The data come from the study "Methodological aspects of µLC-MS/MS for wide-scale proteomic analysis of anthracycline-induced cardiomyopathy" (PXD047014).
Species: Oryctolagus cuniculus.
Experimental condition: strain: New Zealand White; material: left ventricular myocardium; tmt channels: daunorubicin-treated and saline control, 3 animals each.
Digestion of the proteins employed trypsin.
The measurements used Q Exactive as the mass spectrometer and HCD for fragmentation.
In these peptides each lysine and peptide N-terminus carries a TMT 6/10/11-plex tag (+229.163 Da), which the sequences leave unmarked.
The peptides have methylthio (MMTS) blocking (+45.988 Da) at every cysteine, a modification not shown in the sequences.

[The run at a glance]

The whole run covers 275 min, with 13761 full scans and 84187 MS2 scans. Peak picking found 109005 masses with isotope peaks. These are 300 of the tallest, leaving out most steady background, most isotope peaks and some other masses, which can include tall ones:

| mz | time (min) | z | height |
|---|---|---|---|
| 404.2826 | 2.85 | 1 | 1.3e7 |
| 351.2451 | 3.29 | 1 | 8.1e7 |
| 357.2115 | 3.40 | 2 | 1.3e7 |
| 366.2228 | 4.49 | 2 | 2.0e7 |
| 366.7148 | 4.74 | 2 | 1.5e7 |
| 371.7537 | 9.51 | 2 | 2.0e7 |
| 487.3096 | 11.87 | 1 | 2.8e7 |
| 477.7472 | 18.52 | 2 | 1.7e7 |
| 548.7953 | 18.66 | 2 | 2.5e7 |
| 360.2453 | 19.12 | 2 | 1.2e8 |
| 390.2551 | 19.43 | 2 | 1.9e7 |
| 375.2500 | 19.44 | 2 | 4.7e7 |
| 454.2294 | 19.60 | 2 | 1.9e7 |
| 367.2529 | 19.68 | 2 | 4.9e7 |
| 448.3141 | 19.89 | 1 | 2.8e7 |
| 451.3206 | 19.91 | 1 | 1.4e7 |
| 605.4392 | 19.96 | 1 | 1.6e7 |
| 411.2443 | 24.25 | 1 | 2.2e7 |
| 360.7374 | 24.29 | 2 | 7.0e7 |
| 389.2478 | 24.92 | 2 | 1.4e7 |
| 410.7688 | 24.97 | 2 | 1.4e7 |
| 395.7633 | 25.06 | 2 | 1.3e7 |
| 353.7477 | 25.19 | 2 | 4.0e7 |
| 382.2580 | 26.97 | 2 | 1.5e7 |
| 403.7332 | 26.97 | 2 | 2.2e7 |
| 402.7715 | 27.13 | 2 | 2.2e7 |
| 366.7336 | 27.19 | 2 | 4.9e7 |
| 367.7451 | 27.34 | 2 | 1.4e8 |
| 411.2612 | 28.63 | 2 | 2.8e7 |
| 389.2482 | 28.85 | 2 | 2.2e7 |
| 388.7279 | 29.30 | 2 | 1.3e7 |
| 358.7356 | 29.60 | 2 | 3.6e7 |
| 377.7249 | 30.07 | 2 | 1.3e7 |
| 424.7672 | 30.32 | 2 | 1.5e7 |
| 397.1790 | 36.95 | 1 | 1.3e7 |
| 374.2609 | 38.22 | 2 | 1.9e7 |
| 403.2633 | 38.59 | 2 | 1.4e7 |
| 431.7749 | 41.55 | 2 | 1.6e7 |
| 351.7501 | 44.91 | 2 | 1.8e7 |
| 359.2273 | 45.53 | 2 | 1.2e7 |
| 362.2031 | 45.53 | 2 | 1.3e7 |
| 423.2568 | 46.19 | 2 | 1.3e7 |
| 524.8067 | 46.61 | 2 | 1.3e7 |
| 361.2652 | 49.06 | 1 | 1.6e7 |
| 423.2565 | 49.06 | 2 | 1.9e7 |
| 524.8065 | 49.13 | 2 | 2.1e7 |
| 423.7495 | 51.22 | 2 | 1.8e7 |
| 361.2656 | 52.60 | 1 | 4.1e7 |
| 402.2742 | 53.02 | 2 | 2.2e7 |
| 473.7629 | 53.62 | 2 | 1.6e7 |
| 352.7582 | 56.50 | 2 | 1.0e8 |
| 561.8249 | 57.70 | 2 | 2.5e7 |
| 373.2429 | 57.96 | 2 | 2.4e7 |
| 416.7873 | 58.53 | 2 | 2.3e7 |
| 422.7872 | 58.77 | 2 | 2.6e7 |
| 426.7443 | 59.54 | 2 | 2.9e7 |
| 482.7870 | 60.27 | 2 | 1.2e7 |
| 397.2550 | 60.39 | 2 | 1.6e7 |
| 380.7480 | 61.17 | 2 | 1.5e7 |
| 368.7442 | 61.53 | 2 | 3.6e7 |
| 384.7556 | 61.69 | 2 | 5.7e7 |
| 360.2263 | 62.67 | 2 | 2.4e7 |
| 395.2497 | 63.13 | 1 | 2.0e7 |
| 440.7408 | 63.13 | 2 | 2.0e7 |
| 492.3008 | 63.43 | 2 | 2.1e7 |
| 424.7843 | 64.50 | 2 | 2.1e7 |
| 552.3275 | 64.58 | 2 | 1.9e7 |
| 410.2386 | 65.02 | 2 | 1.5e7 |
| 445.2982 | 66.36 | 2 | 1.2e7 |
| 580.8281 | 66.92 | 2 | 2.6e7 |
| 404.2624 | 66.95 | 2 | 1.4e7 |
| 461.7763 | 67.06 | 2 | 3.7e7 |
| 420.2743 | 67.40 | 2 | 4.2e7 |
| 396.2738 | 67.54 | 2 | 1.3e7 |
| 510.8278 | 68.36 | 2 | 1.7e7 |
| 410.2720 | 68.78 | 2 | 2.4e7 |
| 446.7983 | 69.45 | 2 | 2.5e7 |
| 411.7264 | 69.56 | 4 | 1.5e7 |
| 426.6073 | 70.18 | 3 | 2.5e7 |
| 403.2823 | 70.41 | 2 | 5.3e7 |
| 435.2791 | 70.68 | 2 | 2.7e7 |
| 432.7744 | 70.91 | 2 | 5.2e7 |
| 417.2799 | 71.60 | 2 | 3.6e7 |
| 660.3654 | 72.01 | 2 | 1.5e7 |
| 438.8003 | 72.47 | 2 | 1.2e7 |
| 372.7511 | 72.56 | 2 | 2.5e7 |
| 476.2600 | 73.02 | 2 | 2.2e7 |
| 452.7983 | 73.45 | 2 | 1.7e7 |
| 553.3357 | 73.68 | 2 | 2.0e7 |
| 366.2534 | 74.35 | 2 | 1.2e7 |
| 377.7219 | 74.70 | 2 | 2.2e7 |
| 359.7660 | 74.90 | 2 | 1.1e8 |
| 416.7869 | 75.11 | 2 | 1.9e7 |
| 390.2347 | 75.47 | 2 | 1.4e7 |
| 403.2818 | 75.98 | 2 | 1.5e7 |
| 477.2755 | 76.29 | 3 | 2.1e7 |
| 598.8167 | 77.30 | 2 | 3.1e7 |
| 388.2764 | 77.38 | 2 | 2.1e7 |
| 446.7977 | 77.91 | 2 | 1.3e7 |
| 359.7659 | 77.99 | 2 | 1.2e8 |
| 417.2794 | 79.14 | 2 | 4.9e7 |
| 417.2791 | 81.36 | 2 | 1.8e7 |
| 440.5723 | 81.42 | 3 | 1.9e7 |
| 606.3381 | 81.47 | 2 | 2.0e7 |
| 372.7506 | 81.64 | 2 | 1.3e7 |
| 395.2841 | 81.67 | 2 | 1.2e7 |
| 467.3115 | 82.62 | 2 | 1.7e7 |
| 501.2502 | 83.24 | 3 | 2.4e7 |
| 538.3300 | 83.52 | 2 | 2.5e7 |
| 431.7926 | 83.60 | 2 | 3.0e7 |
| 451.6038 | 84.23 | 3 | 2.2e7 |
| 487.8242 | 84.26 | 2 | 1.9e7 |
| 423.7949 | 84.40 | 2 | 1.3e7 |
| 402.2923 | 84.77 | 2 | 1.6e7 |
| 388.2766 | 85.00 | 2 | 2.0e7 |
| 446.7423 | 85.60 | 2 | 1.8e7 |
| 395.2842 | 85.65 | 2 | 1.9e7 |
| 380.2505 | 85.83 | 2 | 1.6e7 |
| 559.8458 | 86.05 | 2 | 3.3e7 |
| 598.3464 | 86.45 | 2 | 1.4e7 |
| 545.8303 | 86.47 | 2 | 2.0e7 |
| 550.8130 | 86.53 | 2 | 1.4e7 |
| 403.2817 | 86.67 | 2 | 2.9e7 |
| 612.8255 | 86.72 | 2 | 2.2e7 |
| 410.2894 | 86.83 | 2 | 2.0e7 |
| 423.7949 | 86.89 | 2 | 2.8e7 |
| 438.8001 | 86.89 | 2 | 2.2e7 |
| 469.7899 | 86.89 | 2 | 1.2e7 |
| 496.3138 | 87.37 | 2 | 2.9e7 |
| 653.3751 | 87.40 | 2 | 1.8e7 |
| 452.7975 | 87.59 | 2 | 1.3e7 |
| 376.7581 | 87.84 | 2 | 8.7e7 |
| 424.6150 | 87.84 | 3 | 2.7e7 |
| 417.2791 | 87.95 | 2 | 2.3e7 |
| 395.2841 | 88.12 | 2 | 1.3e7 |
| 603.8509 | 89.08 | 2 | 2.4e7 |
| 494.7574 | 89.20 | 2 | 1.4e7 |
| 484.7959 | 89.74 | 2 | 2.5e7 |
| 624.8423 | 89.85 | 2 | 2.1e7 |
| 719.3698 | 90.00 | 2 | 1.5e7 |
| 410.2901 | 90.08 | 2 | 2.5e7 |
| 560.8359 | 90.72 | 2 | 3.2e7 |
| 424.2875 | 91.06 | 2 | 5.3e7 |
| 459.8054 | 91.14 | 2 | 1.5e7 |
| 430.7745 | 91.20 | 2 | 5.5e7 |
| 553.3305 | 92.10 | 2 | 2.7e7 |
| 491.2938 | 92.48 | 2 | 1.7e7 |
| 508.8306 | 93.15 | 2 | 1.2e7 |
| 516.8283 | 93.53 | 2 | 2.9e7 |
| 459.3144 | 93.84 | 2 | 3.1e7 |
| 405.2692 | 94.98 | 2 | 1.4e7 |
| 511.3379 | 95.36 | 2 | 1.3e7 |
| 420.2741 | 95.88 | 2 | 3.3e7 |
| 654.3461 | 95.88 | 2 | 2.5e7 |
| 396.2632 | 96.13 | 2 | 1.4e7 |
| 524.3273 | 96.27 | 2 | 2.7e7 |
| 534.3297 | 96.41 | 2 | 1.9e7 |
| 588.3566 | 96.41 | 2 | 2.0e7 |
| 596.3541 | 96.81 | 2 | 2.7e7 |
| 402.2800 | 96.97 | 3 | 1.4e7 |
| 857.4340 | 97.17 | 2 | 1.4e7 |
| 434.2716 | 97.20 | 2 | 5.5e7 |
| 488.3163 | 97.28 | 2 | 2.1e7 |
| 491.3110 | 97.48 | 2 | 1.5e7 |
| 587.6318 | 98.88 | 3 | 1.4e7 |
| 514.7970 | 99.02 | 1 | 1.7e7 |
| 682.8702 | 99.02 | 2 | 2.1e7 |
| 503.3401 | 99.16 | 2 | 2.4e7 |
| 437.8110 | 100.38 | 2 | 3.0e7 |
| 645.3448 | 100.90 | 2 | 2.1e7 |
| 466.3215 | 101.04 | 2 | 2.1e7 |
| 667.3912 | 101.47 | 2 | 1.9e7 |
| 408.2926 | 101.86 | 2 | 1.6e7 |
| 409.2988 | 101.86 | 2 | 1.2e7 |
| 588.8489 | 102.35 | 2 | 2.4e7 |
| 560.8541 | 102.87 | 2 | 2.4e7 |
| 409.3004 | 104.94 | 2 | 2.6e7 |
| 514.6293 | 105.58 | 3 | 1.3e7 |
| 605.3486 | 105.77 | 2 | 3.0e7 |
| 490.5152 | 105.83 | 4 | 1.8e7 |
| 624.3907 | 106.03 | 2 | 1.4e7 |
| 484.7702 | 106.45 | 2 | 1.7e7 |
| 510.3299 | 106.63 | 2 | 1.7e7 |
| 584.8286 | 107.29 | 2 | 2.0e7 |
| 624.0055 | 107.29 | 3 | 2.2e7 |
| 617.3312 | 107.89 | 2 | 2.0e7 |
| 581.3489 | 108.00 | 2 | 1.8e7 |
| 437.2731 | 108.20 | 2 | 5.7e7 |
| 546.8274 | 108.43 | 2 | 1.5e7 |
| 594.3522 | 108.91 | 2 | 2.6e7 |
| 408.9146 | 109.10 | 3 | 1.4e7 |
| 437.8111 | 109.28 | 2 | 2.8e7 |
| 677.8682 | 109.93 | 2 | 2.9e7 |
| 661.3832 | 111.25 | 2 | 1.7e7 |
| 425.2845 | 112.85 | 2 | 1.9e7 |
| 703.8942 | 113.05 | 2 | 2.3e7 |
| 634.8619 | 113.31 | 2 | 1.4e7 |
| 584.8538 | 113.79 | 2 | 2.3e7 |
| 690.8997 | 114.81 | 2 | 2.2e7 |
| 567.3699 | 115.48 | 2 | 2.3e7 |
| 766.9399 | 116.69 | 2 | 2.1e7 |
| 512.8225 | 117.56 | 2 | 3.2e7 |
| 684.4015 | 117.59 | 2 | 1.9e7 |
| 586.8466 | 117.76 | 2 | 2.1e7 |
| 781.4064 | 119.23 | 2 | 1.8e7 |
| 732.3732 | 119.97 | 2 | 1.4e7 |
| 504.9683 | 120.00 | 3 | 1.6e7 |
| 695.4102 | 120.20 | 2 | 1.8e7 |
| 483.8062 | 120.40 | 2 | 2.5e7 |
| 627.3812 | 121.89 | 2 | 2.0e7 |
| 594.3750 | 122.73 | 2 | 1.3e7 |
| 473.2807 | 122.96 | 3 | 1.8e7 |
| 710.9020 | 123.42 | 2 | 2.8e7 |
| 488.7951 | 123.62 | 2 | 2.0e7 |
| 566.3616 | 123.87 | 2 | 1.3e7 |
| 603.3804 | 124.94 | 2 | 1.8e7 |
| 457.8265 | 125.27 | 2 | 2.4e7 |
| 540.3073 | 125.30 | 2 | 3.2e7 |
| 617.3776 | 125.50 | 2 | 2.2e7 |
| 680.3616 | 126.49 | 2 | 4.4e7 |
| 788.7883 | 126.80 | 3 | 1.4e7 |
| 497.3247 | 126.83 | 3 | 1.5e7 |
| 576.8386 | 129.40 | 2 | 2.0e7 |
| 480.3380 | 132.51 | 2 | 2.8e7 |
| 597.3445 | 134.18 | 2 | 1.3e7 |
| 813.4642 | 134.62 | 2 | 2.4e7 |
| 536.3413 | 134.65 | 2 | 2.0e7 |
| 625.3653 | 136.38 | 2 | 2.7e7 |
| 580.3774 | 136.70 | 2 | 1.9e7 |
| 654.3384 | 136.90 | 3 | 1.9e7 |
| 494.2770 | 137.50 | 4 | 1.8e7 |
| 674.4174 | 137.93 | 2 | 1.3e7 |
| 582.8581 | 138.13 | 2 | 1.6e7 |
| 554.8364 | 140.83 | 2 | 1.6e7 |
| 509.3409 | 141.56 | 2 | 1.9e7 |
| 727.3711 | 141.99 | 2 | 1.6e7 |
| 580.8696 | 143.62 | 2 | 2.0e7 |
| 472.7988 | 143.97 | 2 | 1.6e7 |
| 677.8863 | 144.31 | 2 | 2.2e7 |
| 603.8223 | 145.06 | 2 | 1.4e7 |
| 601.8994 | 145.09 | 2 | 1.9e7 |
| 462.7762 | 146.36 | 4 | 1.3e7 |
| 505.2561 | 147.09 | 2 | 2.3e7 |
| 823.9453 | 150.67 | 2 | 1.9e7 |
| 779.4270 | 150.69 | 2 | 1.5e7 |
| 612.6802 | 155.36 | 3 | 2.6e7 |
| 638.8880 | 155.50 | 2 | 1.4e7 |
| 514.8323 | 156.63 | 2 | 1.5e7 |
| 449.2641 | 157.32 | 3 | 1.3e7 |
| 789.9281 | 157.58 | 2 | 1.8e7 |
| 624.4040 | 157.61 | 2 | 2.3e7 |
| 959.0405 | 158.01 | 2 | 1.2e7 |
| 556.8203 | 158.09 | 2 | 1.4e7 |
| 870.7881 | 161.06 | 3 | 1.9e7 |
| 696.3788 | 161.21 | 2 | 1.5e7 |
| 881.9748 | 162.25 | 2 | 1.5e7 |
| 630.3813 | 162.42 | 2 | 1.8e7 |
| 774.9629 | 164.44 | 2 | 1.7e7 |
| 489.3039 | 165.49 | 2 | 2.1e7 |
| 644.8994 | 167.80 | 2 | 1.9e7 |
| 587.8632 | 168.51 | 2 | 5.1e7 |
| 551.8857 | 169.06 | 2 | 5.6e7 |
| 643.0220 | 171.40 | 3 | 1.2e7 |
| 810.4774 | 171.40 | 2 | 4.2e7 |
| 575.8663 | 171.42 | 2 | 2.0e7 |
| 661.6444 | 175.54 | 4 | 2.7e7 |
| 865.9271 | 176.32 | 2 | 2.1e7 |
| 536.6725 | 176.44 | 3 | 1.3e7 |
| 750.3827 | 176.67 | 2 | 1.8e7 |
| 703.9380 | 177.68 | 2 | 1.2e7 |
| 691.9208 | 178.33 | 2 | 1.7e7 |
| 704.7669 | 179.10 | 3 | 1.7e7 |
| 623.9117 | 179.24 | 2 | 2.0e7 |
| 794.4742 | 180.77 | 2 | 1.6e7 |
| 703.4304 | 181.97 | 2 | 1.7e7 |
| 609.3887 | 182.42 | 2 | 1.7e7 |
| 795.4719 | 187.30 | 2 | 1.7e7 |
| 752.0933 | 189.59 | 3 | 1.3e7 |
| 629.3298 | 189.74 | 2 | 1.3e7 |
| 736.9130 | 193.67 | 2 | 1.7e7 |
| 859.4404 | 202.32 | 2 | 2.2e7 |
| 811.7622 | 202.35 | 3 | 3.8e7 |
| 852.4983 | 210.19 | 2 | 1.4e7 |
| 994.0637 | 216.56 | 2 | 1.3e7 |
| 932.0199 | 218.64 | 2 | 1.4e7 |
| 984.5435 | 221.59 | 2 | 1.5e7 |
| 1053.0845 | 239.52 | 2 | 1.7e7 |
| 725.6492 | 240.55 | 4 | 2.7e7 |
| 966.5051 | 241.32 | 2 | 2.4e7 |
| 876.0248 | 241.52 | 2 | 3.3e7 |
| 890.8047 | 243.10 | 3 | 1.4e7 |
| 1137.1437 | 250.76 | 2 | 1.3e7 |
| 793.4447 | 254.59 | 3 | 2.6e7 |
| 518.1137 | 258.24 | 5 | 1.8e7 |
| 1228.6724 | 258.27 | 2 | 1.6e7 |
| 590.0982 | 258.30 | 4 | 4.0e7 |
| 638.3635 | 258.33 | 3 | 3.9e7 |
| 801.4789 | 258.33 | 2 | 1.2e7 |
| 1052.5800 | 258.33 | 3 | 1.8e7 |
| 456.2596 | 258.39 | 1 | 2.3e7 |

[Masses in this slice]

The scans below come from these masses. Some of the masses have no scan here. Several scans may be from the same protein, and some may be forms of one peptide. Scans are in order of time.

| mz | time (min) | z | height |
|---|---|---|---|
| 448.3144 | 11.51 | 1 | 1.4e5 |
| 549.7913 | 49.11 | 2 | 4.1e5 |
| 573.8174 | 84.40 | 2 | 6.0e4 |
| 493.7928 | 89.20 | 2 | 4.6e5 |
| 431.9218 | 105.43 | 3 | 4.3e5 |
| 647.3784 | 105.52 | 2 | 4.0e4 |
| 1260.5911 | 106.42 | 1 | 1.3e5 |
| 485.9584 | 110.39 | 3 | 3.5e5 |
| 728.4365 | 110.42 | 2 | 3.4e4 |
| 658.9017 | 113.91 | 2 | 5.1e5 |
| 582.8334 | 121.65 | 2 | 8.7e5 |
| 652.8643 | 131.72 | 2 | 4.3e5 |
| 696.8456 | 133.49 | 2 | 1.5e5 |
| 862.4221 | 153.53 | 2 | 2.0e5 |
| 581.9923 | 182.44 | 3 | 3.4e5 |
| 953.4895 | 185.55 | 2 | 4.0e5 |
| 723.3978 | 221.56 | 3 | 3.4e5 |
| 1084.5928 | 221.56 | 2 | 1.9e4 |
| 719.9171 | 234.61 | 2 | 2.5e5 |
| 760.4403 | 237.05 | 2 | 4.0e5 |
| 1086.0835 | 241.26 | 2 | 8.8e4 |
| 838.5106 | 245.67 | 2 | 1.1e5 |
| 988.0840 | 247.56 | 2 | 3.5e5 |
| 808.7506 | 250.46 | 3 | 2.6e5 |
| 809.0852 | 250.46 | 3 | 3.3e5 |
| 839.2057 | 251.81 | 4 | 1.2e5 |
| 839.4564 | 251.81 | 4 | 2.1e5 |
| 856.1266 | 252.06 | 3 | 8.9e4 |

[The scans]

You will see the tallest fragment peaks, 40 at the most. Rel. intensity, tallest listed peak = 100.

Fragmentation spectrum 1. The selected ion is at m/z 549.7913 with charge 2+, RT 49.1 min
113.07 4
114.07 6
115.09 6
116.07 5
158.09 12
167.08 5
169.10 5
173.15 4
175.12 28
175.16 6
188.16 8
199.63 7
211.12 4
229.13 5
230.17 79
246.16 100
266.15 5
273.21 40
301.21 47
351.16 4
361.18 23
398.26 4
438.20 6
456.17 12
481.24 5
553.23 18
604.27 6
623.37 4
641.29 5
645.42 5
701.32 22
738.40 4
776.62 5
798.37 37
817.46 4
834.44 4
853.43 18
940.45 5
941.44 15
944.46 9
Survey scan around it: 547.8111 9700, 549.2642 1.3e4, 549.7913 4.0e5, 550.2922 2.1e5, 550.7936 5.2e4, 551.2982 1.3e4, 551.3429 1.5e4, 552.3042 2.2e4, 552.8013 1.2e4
Candidate peptides:
1) APPAGDDAR (confidence 99%)
Protein: Tripartite motif-containing protein 72 (TRIM72, Q1XH18)
Peak annotations:
ion	m/z
y1	175.12
y2	246.16
y3	361.18
y6	604.27
y7	701.32
y7 2+	351.16
y8	798.37
b1	301.21
b2	398.26
b5	623.37
b6	738.40
b7	853.43
y1-NH3	158.09
y2-NH3	229.13
a1	273.21
int PA	169.10
int PPA	266.15
int PPAGD	438.20
int PAGDD	456.17
int PPAGDD	553.23
whole tag	230.17

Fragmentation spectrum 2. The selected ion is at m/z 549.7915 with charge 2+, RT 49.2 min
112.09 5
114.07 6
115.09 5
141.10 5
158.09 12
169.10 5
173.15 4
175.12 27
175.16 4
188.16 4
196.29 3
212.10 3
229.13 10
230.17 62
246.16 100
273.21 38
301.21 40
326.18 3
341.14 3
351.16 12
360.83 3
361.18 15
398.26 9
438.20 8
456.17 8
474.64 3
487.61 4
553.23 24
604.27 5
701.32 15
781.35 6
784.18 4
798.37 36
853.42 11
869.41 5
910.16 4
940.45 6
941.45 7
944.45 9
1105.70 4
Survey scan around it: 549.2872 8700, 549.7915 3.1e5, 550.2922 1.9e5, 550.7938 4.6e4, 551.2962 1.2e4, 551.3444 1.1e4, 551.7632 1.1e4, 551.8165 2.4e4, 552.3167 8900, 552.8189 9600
Same precursor as scan 1 and at about the same time. Shared peaks include that scan's b7, y1, y2, y3, y6, y7, y7 2+ and y8.
Candidate peptides:
1) APPAGDDAR (confidence 99%)
Protein: Tripartite motif-containing protein 72 (TRIM72, Q1XH18)
Peak annotations:
ion	m/z
y1	175.12
y2	246.16
y3	361.18
y6	604.27
y7	701.32
y7 2+	351.16
y8	798.37
b1	301.21
b2	398.26
b7	853.42
y1-NH3	158.09
y2-NH3	229.13
y8-NH3	781.35
a1	273.21
int PA-CO	141.10
int PA	169.10
int PAGD	341.14
int PPAGD	438.20
int PAGDD	456.17
int PPAGDD	553.23
imm(R-NH3)	112.09
whole tag	230.17

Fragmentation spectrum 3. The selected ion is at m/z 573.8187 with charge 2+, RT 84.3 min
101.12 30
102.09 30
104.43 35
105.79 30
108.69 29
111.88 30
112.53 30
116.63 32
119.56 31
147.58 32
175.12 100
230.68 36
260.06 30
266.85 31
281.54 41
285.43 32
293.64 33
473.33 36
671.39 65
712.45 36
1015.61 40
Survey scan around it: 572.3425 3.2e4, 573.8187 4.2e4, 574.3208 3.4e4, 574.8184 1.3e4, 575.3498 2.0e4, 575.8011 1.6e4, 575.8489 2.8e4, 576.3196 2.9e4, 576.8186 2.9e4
Candidate peptides: not identified

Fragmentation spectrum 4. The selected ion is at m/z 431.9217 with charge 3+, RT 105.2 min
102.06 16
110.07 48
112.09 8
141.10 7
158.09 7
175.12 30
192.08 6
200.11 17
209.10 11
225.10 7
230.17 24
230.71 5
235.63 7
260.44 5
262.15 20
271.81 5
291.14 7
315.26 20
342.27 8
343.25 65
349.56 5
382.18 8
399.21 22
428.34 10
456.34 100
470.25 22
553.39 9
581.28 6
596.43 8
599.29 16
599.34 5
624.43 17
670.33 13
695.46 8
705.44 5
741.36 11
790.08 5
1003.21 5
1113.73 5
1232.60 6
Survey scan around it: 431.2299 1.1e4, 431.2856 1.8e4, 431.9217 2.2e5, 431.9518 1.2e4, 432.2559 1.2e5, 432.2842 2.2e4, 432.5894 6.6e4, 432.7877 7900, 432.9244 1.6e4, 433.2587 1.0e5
Candidate peptides:
1) LLPAAEAHSR (confidence 99%)
Protein: Tripartite motif-containing protein 72 (TRIM72, Q1XH18)
Peak annotations:
ion	m/z
y1	175.12
y2	262.15
y3	399.21
y3 2+	200.11
y4	470.25
y4 2+	235.63
y5	599.29
y6	670.33
y7	741.36
b1	343.25
b2	456.34
b3	553.39
b4	624.43
b5	695.46
y1-NH3	158.09
y3-NH3	382.18
y5-H2O	581.28
y5-H2O 2+	291.14
a1	315.26
a2	428.34
a4	596.43
int AH	209.10
int HS	225.10
imm(E)	102.06
imm(H)	110.07
imm(R-NH3)	112.09
whole tag	230.17

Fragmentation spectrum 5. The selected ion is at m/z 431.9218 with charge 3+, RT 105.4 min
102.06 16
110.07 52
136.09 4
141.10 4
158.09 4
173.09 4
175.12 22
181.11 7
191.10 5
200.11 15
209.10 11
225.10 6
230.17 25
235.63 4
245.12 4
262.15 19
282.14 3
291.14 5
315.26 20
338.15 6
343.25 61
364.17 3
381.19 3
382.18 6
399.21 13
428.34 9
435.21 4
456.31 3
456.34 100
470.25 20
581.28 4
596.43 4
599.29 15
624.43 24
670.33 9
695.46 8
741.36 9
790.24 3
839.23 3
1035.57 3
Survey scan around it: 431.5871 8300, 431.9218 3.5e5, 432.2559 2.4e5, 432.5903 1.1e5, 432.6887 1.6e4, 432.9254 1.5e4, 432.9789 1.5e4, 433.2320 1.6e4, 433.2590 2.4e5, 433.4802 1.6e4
Same precursor as scan 4 and at about the same time. Shared peaks include that scan's y2, y3, y3 2+, y4, y4 2+, y5, y6 and y7.
Candidate peptides:
1) LLPAAEAHSR (confidence 99%)
Protein: Tripartite motif-containing protein 72 (TRIM72, Q1XH18)
Peak annotations:
ion	m/z
y1	175.12
y2	262.15
y3	399.21
y3 2+	200.11
y4	470.25
y4 2+	235.63
y5	599.29
y6	670.33
y7	741.36
b1	343.25
b2	456.34
b4	624.43
b5	695.46
y1-NH3	158.09
y2-NH3	245.12
y3-NH3	382.18
y3-H2O 2+	191.10
y5-H2O	581.28
y5-H2O 2+	291.14
a1	315.26
a2	428.34
a4	596.43
int AH-CO	181.11
int AH	209.10
int HS	225.10
int EAH	338.15
imm(E)	102.06
imm(H)	110.07
whole tag	230.17

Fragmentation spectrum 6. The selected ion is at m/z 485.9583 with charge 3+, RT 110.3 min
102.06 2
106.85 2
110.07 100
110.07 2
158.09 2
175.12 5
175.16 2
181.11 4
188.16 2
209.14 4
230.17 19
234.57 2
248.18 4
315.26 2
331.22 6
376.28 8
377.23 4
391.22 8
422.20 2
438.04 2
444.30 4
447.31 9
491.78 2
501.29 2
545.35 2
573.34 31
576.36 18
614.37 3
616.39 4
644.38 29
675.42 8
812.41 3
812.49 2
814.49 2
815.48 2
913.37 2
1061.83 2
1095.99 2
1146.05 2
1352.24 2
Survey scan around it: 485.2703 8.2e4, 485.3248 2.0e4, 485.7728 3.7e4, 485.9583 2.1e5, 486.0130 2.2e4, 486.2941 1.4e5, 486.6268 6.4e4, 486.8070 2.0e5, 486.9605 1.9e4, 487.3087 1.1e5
Candidate peptides:
1) TLEAHVEAK (confidence 99%)
Protein: Tripartite motif-containing protein 72 (TRIM72, Q1XH18)
Peak annotations:
ion	m/z
y1	376.28
y2	447.31
y3	576.36
y4	675.42
y5	812.49
b1	331.22
b2	444.30
b3	573.34
b4	644.38
b5 2+	391.22
a3	545.35
a4	616.39
imm(E)	102.06
imm(H)	110.07
whole tag	230.17

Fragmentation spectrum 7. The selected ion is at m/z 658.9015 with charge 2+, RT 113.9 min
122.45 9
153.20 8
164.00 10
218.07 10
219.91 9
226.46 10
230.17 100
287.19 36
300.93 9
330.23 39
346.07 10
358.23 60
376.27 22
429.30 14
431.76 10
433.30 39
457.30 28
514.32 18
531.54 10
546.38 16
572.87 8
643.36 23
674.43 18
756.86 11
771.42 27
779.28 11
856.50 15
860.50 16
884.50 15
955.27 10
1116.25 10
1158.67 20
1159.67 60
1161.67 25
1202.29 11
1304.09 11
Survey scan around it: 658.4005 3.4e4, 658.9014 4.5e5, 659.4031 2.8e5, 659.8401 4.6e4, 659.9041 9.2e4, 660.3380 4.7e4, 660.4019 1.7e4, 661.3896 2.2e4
Candidate peptides:
1) GAVGEQLGK (confidence 99%)
Protein: Tripartite motif-containing protein 72 (TRIM72, Q1XH18)
Peak annotations:
ion	m/z
y1	376.27
y2	433.30
y3	546.38
y4	674.43
y6	860.50
b1	287.19
b2	358.23
b3	457.30
b4	514.32
b5	643.36
b6	771.42
b7	884.50
a2	330.23
a3	429.30
a7	856.50
whole tag	230.17

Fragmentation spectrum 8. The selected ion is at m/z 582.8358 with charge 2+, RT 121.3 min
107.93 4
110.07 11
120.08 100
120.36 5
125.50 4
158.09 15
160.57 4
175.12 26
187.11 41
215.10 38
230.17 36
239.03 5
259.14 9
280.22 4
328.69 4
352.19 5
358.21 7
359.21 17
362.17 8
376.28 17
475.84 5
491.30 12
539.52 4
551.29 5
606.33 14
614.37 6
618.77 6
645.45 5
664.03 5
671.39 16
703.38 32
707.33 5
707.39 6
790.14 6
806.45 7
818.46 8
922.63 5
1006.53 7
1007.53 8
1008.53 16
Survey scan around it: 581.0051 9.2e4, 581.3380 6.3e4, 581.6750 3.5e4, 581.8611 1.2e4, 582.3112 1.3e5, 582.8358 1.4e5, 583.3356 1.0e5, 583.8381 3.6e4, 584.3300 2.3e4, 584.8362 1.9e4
Candidate peptides:
1) EVGVGFATR (confidence 80%)
2) other (confidence 20%)
Protein: Peripheral myelin protein 2 (FABP4, G1T9I9), if the peptide is right
Peak annotations:
ion	m/z
y1	175.12
y5	551.29
y7	707.39
y8	806.45
b1	359.21
b4	614.37
b5	671.39
b6	818.46
y1-NH3	158.09
y2-NH3	259.14
imm(F)	120.08
whole tag	230.17

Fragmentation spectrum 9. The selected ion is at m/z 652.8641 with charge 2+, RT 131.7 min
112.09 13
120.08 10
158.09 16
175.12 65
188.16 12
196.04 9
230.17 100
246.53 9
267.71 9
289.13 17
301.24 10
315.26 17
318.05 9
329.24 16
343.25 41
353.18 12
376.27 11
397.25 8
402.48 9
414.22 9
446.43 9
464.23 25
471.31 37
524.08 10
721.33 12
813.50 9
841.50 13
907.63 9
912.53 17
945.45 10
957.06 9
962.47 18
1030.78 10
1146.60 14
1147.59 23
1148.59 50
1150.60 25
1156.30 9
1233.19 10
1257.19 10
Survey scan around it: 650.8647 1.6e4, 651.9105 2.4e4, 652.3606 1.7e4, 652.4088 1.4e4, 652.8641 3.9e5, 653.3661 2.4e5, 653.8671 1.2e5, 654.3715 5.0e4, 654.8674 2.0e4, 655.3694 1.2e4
Candidate peptides:
1) LQLQEASMR (confidence 90%)
Protein: Tripartite motif-containing protein 72 (TRIM72, Q1XH18)
Peak annotations:
ion	m/z
y1	175.12
y4	464.23
y6	721.33
y8	962.47
b1	343.25
b2	471.31
b5	841.50
b6	912.53
y1-NH3	158.09
y2-NH3	289.13
y8-NH3	945.45
a1	315.26
a5	813.50
imm(R-NH3)	112.09
whole tag	230.17

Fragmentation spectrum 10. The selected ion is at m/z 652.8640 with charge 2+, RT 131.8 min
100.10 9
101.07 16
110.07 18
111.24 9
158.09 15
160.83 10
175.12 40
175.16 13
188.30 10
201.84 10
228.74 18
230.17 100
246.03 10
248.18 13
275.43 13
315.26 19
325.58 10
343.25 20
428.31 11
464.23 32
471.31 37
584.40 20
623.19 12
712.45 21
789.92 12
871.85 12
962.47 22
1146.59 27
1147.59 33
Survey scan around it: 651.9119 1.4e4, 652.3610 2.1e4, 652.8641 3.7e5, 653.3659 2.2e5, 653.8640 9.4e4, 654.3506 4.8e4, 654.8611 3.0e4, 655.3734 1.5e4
Same precursor as scan 9 and at about the same time. The peaks in common include that scan's b1, b2, y1, y4 and y8.
Candidate peptides:
1) LQLQEASMR (confidence 90%)
Protein: Tripartite motif-containing protein 72 (TRIM72, Q1XH18)
Peak annotations:
ion	m/z
y1	175.12
y4	464.23
y8	962.47
b1	343.25
b2	471.31
b3	584.40
b4	712.45
y1-NH3	158.09
a1	315.26
imm(Q)	101.07
whole tag	230.17

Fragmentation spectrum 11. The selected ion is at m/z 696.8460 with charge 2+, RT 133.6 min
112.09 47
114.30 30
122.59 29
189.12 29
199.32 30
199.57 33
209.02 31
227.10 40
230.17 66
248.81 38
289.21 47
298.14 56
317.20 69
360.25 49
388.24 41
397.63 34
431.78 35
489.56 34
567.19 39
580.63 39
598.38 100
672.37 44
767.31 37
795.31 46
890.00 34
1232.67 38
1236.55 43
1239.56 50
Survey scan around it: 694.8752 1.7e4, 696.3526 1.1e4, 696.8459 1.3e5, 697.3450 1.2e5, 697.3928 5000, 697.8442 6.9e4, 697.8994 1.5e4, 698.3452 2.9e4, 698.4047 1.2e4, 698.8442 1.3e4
Candidate peptides:
1) SAPLPEACSSR (confidence 90%)
Protein: Uncharacterized protein (LOC100344979, G1U612)
Peak annotations:
ion	m/z
y7	795.31
b1	317.20
b2	388.24
b4	598.38
a1	289.21
a2	360.25
int PEA	298.14
imm(R-NH3)	112.09
whole tag	230.17

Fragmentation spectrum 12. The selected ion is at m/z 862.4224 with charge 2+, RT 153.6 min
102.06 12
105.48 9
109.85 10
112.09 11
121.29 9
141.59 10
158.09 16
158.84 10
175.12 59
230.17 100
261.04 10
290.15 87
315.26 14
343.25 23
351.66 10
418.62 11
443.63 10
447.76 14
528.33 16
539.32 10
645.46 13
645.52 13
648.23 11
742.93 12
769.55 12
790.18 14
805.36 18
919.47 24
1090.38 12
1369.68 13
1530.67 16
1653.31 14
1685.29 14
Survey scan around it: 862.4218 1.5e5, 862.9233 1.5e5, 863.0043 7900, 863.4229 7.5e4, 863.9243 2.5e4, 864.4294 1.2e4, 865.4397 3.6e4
Candidate peptides:
1) LGQEFDEVTADDR (confidence 90%)
Protein: Peripheral myelin protein 2 (FABP4, G1T9I9)
Peak annotations:
ion	m/z
y1	175.12
y2	290.15
y7	805.36
b1	343.25
b3	528.33
b6	919.47
y1-NH3	158.09
a1	315.26
imm(E)	102.06
imm(R-NH3)	112.09
whole tag	230.17

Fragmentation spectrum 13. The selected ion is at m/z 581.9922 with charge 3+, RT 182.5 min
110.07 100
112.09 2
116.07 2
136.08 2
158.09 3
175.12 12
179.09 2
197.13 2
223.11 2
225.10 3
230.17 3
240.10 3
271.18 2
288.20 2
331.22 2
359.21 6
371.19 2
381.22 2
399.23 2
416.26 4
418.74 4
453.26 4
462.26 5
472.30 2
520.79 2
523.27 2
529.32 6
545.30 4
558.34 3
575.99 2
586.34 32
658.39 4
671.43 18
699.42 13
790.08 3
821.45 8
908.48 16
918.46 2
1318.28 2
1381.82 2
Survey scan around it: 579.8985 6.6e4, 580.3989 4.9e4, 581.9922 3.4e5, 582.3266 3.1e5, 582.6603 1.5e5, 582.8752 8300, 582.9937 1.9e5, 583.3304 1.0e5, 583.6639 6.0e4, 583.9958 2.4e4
Candidate peptides:
1) ELGGLHSYLEQLR (confidence 99%)
Protein: Tripartite motif-containing protein 72 (TRIM72, Q1XH18)
Peak annotations:
ion	m/z
y1	175.12
y2	288.20
y3	416.26
y4	545.30
y5	658.39
y6	821.45
y7	908.48
y8 2+	523.27
b1	359.21
b2	472.30
b3	529.32
b4	586.34
b5	699.42
b6 2+	418.74
b7 2+	462.26
y1-NH3	158.09
y2-NH3	271.18
y3-NH3	399.23
b7-H2O 2+	453.26
a1	331.22
a4	558.34
a5	671.43
prec-H2O 3+	575.99
int HS	225.10
int LEQ	371.19
imm(H)	110.07
imm(R-NH3)	112.09
imm(Y)	136.08
whole tag	230.17

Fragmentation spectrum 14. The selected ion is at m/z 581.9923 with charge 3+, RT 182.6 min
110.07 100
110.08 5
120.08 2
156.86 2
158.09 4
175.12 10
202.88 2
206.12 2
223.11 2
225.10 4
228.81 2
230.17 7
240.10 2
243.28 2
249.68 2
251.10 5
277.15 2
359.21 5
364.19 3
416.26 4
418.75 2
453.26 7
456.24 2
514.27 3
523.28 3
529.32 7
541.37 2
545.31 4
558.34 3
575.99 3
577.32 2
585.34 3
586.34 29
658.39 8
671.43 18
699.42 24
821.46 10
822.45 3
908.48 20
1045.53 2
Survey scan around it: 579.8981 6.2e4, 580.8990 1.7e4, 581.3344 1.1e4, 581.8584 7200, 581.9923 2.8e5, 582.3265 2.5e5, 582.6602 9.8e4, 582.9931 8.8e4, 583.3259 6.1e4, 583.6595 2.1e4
Same precursor as scan 13 and at about the same time. Shared peaks include scan 13's b6 2+, y1, y3, y4, y5, y6, y7 and y8 2+.
Candidate peptides:
1) ELGGLHSYLEQLR (confidence 99%)
Protein: Tripartite motif-containing protein 72 (TRIM72, Q1XH18)
Peak annotations:
ion	m/z
y1	175.12
y3	416.26
y4	545.31
y5	658.39
y6	821.46
y7	908.48
y8 2+	523.28
b1	359.21
b3	529.32
b4	586.34
b5	699.42
b6 2+	418.75
y1-NH3	158.09
y8-H2O 2+	514.27
b7-H2O 2+	453.26
a4	558.34
a5	671.43
prec-H2O 3+	575.99
int SY-CO	223.11
int HS	225.10
int SY	251.10
int YL	277.15
int SYL	364.19
imm(H)	110.07
whole tag	230.17

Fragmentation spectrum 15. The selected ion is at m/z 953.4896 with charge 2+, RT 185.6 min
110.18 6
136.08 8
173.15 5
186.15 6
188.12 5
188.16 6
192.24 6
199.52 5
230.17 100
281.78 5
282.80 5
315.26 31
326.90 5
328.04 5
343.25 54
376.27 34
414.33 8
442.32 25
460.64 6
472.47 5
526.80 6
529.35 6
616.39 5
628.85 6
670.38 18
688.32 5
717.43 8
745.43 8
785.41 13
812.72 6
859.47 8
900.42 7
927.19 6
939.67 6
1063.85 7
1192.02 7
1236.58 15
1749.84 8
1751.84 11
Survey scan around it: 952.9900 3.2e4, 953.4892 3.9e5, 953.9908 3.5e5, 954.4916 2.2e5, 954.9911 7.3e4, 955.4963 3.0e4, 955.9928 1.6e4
Candidate peptides:
1) LVSSENFDDYMK (confidence 99%)
Protein: Peripheral myelin protein 2 (FABP4, G1T9I9)
Peak annotations:
ion	m/z
y1	376.27
y3	670.38
y4	785.41
b1	343.25
b2	442.32
b3	529.35
b4	616.39
b5	745.43
b6	859.47
b9	1236.58
a1	315.26
a2	414.33
a5	717.43
imm(Y)	136.08
whole tag	230.17

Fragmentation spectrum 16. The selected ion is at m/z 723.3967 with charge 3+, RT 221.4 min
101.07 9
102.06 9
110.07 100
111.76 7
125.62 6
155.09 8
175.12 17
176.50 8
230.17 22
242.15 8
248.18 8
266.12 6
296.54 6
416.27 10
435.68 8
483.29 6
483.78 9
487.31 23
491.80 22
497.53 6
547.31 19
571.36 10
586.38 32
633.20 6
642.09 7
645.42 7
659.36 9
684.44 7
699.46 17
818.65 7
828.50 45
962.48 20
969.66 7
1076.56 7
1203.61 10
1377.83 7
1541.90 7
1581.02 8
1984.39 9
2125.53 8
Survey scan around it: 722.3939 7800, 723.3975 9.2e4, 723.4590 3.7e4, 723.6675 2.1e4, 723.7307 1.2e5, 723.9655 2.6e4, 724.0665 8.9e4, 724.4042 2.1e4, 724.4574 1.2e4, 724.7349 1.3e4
Candidate peptides:
1) SVAVLEHQLTEVEETVR (confidence 99%)
Protein: Tripartite motif-containing protein 72 (TRIM72, Q1XH18)
Peak annotations:
ion	m/z
y1	175.12
y8	962.48
y10	1203.61
b2	416.27
b3	487.31
b4	586.38
b5	699.46
b6	828.50
b7 2+	483.29
b8 2+	547.31
int QL	242.15
int HQ	266.12
imm(Q)	101.07
imm(E)	102.06
imm(H)	110.07
whole tag	230.17

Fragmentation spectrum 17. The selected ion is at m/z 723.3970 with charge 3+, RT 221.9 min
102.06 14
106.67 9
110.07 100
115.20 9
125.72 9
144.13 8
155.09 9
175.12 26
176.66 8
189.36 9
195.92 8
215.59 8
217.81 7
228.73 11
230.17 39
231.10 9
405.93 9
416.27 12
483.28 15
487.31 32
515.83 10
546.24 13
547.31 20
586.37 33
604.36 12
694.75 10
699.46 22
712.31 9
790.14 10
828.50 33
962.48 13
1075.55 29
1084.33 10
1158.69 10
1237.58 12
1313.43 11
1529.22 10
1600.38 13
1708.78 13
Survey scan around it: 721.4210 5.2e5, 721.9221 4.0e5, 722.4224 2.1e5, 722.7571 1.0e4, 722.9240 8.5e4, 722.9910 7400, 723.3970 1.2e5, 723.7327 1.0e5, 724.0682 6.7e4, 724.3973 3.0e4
Same precursor as scan 16 and at about the same time. Shared peaks include that scan's b3, b4, b5, b6, b7 2+, b8 2+, y1 and y8.
Candidate peptides:
1) SVAVLEHQLTEVEETVR (confidence 99%)
Protein: Tripartite motif-containing protein 72 (TRIM72, Q1XH18)
Peak annotations:
ion	m/z
y1	175.12
y8	962.48
y9	1075.55
b2	416.27
b3	487.31
b4	586.37
b5	699.46
b6	828.50
b7 2+	483.28
b8 2+	547.31
int TE	231.10
imm(E)	102.06
imm(H)	110.07
whole tag	230.17

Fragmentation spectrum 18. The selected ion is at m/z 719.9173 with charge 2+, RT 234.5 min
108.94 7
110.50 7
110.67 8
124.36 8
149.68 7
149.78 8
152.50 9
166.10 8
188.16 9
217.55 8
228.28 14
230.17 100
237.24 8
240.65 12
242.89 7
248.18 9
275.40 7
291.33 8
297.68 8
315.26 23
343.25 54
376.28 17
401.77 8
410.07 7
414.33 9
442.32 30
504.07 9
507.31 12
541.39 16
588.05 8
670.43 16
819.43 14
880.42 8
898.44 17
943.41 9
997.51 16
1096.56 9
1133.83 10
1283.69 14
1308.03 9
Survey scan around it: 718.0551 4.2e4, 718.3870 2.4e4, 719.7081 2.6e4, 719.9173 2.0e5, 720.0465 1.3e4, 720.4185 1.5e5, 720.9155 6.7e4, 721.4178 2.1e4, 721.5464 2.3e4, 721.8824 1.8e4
Candidate peptides:
1) LVVECIMK (confidence 99%)
Protein: Peripheral myelin protein 2 (FABP4, G1T9I9)
Peak annotations:
ion	m/z
y1	376.28
y2	507.31
y5	898.44
y6	997.51
y7	1096.56
b1	343.25
b2	442.32
b3	541.39
b4	670.43
b5	819.43
y5-H2O	880.42
a1	315.26
a2	414.33
whole tag	230.17

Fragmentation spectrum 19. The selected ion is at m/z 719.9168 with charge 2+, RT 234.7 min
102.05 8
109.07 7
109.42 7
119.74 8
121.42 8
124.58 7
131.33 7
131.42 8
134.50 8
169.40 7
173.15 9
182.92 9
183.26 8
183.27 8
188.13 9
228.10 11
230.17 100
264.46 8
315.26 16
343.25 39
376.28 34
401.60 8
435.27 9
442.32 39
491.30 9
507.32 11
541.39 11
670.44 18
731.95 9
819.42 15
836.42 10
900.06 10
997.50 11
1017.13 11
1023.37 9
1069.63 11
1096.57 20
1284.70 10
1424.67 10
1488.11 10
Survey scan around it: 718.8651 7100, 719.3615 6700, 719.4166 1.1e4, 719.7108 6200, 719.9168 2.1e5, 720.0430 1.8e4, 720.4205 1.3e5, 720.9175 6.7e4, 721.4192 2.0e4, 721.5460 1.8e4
The same precursor as scan 18 and at about the same time. Shared peaks include scan 18's b2, b3, b4, b5, y1, y2, y6 and y7.
Candidate peptides:
1) LVVECIMK (confidence 99%)
Protein: Peripheral myelin protein 2 (FABP4, G1T9I9)
Peak annotations:
ion	m/z
y1	376.28
y2	507.32
y6	997.50
y7	1096.57
b1	343.25
b2	442.32
b3	541.39
b4	670.44
b5	819.42
a1	315.26
whole tag	230.17

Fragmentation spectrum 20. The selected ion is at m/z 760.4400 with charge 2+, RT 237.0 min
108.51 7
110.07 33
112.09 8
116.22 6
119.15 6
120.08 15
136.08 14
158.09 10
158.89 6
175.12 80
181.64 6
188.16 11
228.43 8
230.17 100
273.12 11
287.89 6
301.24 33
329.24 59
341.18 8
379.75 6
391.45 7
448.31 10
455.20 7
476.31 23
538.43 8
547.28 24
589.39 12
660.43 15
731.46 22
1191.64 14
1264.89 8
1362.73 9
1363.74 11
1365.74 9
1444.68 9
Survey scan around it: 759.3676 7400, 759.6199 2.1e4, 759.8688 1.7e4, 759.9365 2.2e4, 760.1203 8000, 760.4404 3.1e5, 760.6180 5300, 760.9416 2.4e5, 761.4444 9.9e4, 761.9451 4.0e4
Candidate peptides:
1) VFLAALEGSLDR (confidence 99%)
Protein: Tripartite motif-containing protein 72 (TRIM72, Q1XH18)
Peak annotations:
ion	m/z
y1	175.12
y5	547.28
y11	1191.64
b1	329.24
b2	476.31
b3	589.39
b4	660.43
b5	731.46
y1-NH3	158.09
y2-NH3	273.12
a1	301.24
a2	448.31
imm(R-NH3)	112.09
imm(F)	120.08
whole tag	230.17

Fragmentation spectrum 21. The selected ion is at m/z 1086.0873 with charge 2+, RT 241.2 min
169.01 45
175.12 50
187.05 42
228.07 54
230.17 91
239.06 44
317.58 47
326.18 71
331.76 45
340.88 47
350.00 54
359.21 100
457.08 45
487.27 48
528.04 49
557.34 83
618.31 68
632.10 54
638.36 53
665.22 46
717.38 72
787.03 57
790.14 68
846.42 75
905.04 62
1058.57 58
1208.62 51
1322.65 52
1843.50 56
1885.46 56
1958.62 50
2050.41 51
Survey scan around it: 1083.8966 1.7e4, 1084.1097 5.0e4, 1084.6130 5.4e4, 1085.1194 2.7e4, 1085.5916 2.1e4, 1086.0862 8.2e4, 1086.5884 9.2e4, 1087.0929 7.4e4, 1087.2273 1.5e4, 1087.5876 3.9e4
Candidate peptides:
1) EQMVEVIGQLEETLPAR (confidence 99%)
Protein: Synemin (G1SJI4)
Peak annotations:
ion	m/z
y1	175.12
y5	557.34
b1	359.21
b2	487.27
b3	618.31
b4	717.38
b5	846.42
b7	1058.57
y3-NH3	326.18
whole tag	230.17

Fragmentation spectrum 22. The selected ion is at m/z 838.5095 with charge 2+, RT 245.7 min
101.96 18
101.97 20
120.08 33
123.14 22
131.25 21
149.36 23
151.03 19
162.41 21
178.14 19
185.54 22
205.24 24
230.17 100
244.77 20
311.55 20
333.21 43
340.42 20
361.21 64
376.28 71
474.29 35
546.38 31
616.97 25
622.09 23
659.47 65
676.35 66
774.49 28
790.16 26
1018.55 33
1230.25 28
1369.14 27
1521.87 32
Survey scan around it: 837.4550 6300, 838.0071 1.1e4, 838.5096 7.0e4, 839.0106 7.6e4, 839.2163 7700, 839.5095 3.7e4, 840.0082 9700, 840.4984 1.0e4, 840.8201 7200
Candidate peptides:
1) MISDIIDLGLK (confidence 99%)
Protein: Synemin (G1SJI4)
Peak annotations:
ion	m/z
y1	376.28
y3	546.38
y4	659.47
y5	774.49
b1	361.21
b2	474.29
b4	676.35
a1	333.21
whole tag	230.17

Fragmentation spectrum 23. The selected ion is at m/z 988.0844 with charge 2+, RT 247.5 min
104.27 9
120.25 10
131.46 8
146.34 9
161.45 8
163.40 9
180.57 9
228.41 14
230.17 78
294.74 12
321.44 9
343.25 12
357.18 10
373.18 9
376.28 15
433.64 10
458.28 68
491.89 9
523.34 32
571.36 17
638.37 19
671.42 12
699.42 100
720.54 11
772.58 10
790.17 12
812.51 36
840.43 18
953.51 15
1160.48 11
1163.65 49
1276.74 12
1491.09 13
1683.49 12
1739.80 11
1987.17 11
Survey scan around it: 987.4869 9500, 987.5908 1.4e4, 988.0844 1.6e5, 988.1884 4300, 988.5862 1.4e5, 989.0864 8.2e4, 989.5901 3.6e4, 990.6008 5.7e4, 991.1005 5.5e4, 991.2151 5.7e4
Candidate peptides:
1) LDIQLPIISDDFK (confidence 99%)
Protein: Tripartite motif-containing protein 72 (TRIM72, Q1XH18)
Peak annotations:
ion	m/z
y1	376.28
y2	523.34
y3	638.37
y5	840.43
y6	953.51
y8	1163.65
y9	1276.74
b1	343.25
b2	458.28
b3	571.36
b4	699.42
b5	812.51
a4	671.42
int DIQ	357.18
whole tag	230.17

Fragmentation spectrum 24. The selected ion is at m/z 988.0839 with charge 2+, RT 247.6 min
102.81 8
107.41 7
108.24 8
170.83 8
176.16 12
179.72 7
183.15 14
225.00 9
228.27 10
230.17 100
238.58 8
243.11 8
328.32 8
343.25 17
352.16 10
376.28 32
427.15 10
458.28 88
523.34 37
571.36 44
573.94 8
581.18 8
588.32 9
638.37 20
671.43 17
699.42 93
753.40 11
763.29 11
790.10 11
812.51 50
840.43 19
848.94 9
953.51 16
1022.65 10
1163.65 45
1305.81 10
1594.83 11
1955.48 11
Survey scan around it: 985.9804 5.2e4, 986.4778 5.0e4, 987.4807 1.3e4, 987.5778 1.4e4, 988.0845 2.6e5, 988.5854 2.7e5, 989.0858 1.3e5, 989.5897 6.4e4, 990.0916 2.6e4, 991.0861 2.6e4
The same precursor as scan 23 and at about the same time. Recurring here: that scan's b4, b5, y1, y2, y3, y5, y6 and y8.
Candidate peptides:
1) LDIQLPIISDDFK (confidence 99%)
Protein: Tripartite motif-containing protein 72 (TRIM72, Q1XH18)
Peak annotations:
ion	m/z
y1	376.28
y2	523.34
y3	638.37
y4	753.40
y5	840.43
y6	953.51
y8	1163.65
b1	343.25
b2	458.28
b3	571.36
b4	699.42
b5	812.51
b7	1022.65
a4	671.43
whole tag	230.17

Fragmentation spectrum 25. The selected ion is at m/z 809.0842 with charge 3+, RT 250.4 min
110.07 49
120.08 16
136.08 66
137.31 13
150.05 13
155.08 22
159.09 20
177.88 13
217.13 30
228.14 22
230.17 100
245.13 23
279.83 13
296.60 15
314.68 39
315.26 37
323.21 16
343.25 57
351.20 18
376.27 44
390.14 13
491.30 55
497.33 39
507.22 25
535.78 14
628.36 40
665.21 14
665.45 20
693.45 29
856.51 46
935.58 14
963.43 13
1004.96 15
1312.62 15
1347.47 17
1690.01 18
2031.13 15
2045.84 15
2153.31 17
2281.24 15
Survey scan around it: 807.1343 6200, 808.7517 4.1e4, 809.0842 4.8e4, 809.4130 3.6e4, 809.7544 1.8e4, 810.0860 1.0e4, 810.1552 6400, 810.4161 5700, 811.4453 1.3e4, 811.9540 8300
Candidate peptides:
1) LPGPVYPFFDVCWHDK with an M+1 precursor (confidence 99%)
Protein: Tripartite motif-containing protein 72 (TRIM72, Q1XH18)
Peak annotations:
ion	m/z
y1	376.27
y2	491.30
y3	628.36
y3 2+	314.68
y5	963.43
b1	343.25
b3	497.33
b5	693.45
b6	856.51
a1	315.26
a5	665.45
int PG	155.08
int PF-CO	217.13
int PF	245.13
int PGPV	351.20
int PFFD	507.22
imm(H)	110.07
imm(F)	120.08
imm(Y)	136.08
imm(W)	159.09
whole tag	230.17

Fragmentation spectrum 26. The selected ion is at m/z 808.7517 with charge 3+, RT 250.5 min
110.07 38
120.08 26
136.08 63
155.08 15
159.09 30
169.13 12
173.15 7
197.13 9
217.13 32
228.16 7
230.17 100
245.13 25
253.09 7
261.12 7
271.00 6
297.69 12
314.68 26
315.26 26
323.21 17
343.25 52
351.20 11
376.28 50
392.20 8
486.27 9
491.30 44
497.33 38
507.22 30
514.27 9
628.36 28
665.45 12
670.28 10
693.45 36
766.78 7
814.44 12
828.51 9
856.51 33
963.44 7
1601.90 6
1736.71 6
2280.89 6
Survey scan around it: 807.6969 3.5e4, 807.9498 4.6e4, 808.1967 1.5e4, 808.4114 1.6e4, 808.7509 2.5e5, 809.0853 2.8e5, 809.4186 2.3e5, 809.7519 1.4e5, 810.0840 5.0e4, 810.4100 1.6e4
Candidate peptides:
1) LPGPVYPFFDVCWHDK (confidence 99%)
Protein: Tripartite motif-containing protein 72 (TRIM72, Q1XH18)
Peak annotations:
ion	m/z
y1	376.28
y2	491.30
y3	628.36
y3 2+	314.68
y4	814.44
y5	963.44
b1	343.25
b3	497.33
b5	693.45
b6	856.51
a1	315.26
a5	665.45
int PG	155.08
int PV-CO	169.13
int PV	197.13
int PF-CO	217.13
int PF	245.13
int HD	253.09
int YP	261.12
int PGPV	351.20
int PFF	392.20
int PFFD	507.22
int PGPVY	514.27
imm(H)	110.07
imm(F)	120.08
imm(Y)	136.08
imm(W)	159.09
whole tag	230.17

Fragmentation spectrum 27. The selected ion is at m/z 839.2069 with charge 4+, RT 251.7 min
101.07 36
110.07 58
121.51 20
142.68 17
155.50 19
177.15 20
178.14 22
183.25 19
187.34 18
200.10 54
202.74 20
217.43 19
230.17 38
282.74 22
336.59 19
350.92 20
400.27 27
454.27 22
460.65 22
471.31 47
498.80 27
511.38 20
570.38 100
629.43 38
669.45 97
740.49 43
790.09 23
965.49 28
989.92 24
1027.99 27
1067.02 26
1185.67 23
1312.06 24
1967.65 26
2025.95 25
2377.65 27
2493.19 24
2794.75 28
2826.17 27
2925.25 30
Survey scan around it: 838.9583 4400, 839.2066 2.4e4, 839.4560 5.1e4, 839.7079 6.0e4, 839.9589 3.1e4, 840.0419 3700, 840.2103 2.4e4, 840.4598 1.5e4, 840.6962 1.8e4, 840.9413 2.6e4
Candidate peptides:
1) AVAVVAQQLLSDGEHYWEVEVGDKPR (confidence 90%)
Protein: Tripartite motif-containing protein 72 (TRIM72, Q1XH18)
Peak annotations:
ion	m/z
y3	629.43
y14 2+	965.49
b2	400.27
b3	471.31
b4	570.38
b5	669.45
b6	740.49
imm(Q)	101.07
imm(H)	110.07
whole tag	230.17

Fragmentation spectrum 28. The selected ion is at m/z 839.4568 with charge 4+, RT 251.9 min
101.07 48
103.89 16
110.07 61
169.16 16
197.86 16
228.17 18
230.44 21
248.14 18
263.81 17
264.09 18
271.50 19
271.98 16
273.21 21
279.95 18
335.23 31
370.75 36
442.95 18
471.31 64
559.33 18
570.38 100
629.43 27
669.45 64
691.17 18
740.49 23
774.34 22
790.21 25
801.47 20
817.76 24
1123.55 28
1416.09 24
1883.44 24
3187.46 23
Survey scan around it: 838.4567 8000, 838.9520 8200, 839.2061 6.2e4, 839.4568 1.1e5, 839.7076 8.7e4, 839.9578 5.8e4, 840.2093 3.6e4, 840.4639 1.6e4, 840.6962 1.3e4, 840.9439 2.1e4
Candidate peptides:
1) AVAVVAQQLLSDGEHYWEVEVGDKPR with an M+1 precursor (confidence 60%)
2) other (confidence 40%)
Protein: Tripartite motif-containing protein 72 (TRIM72, Q1XH18), if the peptide is right
Peak annotations:
ion	m/z
y3	629.43
y5	801.47
b3	471.31
b4	570.38
b5	669.45
b6	740.49
a1	273.21
imm(Q)	101.07
imm(H)	110.07

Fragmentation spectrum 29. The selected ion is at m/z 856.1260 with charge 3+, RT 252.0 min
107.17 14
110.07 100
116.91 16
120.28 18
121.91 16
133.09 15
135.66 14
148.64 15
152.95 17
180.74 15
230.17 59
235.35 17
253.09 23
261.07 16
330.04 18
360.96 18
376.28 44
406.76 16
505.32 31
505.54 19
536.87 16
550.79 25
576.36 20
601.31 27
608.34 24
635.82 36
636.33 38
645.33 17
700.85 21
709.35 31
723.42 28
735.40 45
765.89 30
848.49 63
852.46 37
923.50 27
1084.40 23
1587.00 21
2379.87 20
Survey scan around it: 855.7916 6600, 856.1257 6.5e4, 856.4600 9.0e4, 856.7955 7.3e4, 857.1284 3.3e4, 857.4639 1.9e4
Candidate peptides:
1) YGWVLHDTSELIAEFAEK (confidence 99%)
Protein: Uncharacterized protein (LOC100344979, G1U612)
Peak annotations:
ion	m/z
y1	376.28
y2	505.32
y3	576.36
y4	723.42
y5	852.46
y6	923.50
b3	636.33
b4	735.40
b5	848.49
b7 2+	550.79
b8 2+	601.31
b10 2+	709.35
b11 2+	765.89
b9-H2O 2+	635.82
a3	608.34
int HD	253.09
imm(H)	110.07
whole tag	230.17

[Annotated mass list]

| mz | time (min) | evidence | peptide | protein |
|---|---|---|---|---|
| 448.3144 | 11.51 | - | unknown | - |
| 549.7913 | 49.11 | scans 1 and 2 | APPAGDDAR | TRIM72 |
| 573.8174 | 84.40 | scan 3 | unknown | - |
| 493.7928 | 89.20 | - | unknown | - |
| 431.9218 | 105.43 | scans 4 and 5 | LLPAAEAHSR | TRIM72 |
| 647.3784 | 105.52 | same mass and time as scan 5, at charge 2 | LLPAAEAHSR | TRIM72 |
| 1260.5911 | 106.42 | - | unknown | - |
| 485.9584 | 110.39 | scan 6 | TLEAHVEAK | TRIM72 |
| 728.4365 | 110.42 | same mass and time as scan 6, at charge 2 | TLEAHVEAK | TRIM72 |
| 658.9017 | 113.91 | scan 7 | GAVGEQLGK | TRIM72 |
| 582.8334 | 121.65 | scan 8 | EVGVGFATR (uncertain) | FABP4, if the peptide is right |
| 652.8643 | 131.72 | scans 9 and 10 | LQLQEASMR | TRIM72 |
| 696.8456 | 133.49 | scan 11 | SAPLPEACSSR | Uncharacterized protein (G1U612) |
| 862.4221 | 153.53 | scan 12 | LGQEFDEVTADDR | FABP4 |
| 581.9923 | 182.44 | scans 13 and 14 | ELGGLHSYLEQLR | TRIM72 |
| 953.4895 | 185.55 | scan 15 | LVSSENFDDYMK | FABP4 |
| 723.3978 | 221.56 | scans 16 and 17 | SVAVLEHQLTEVEETVR | TRIM72 |
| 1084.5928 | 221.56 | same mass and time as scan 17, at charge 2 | SVAVLEHQLTEVEETVR | TRIM72 |
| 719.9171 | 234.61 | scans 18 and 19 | LVVECIMK | FABP4 |
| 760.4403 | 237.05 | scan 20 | VFLAALEGSLDR | TRIM72 |
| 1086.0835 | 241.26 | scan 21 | EQMVEVIGQLEETLPAR | Synemin (G1SJI4) |
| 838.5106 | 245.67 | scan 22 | MISDIIDLGLK | Synemin (G1SJI4) |
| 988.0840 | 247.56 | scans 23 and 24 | LDIQLPIISDDFK | TRIM72 |
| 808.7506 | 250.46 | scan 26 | LPGPVYPFFDVCWHDK | TRIM72 |
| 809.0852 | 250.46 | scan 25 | LPGPVYPFFDVCWHDK with an M+1 precursor | TRIM72 |
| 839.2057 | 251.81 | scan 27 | AVAVVAQQLLSDGEHYWEVEVGDKPR | TRIM72 |
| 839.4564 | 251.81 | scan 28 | AVAVVAQQLLSDGEHYWEVEVGDKPR with an M+1 precursor (uncertain) | TRIM72, if the peptide is right |
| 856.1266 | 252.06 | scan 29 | YGWVLHDTSELIAEFAEK | Uncharacterized protein (G1U612) |

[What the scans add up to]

- Scans 1, 2, 4, 5, 6, 7, 9, 10, 13, 14, 16, 17, 20, 23, 24, 25, 26 and 27: 11 peptides of Tripartite motif-containing protein 72 (TRIM72, Q1XH18). These scans cover residues 119-128, 138-146, 150-166, 170-178, 181-192, 208-220, 261-273, 318-326, 331-356, 390-398 and 445-460 of its 477 residues. Scan 28 may belong here too.
- Scans 11 and 29: 2 peptides of Uncharacterized protein (LOC100344979, G1U612). These scans cover residues 124-152 of its 223 residues.
- Scans 12, 15, 18 and 19: 3 peptides of Peripheral myelin protein 2 (FABP4, G1T9I9). These scans cover residues 11-22, 67-79 and 114-121 of its 132 residues. Scan 8 may belong here too.
- Scans 21 and 22: 2 peptides of Synemin (G1SJI4). These scans cover residues 409-419 and 630-646 of its 912 residues.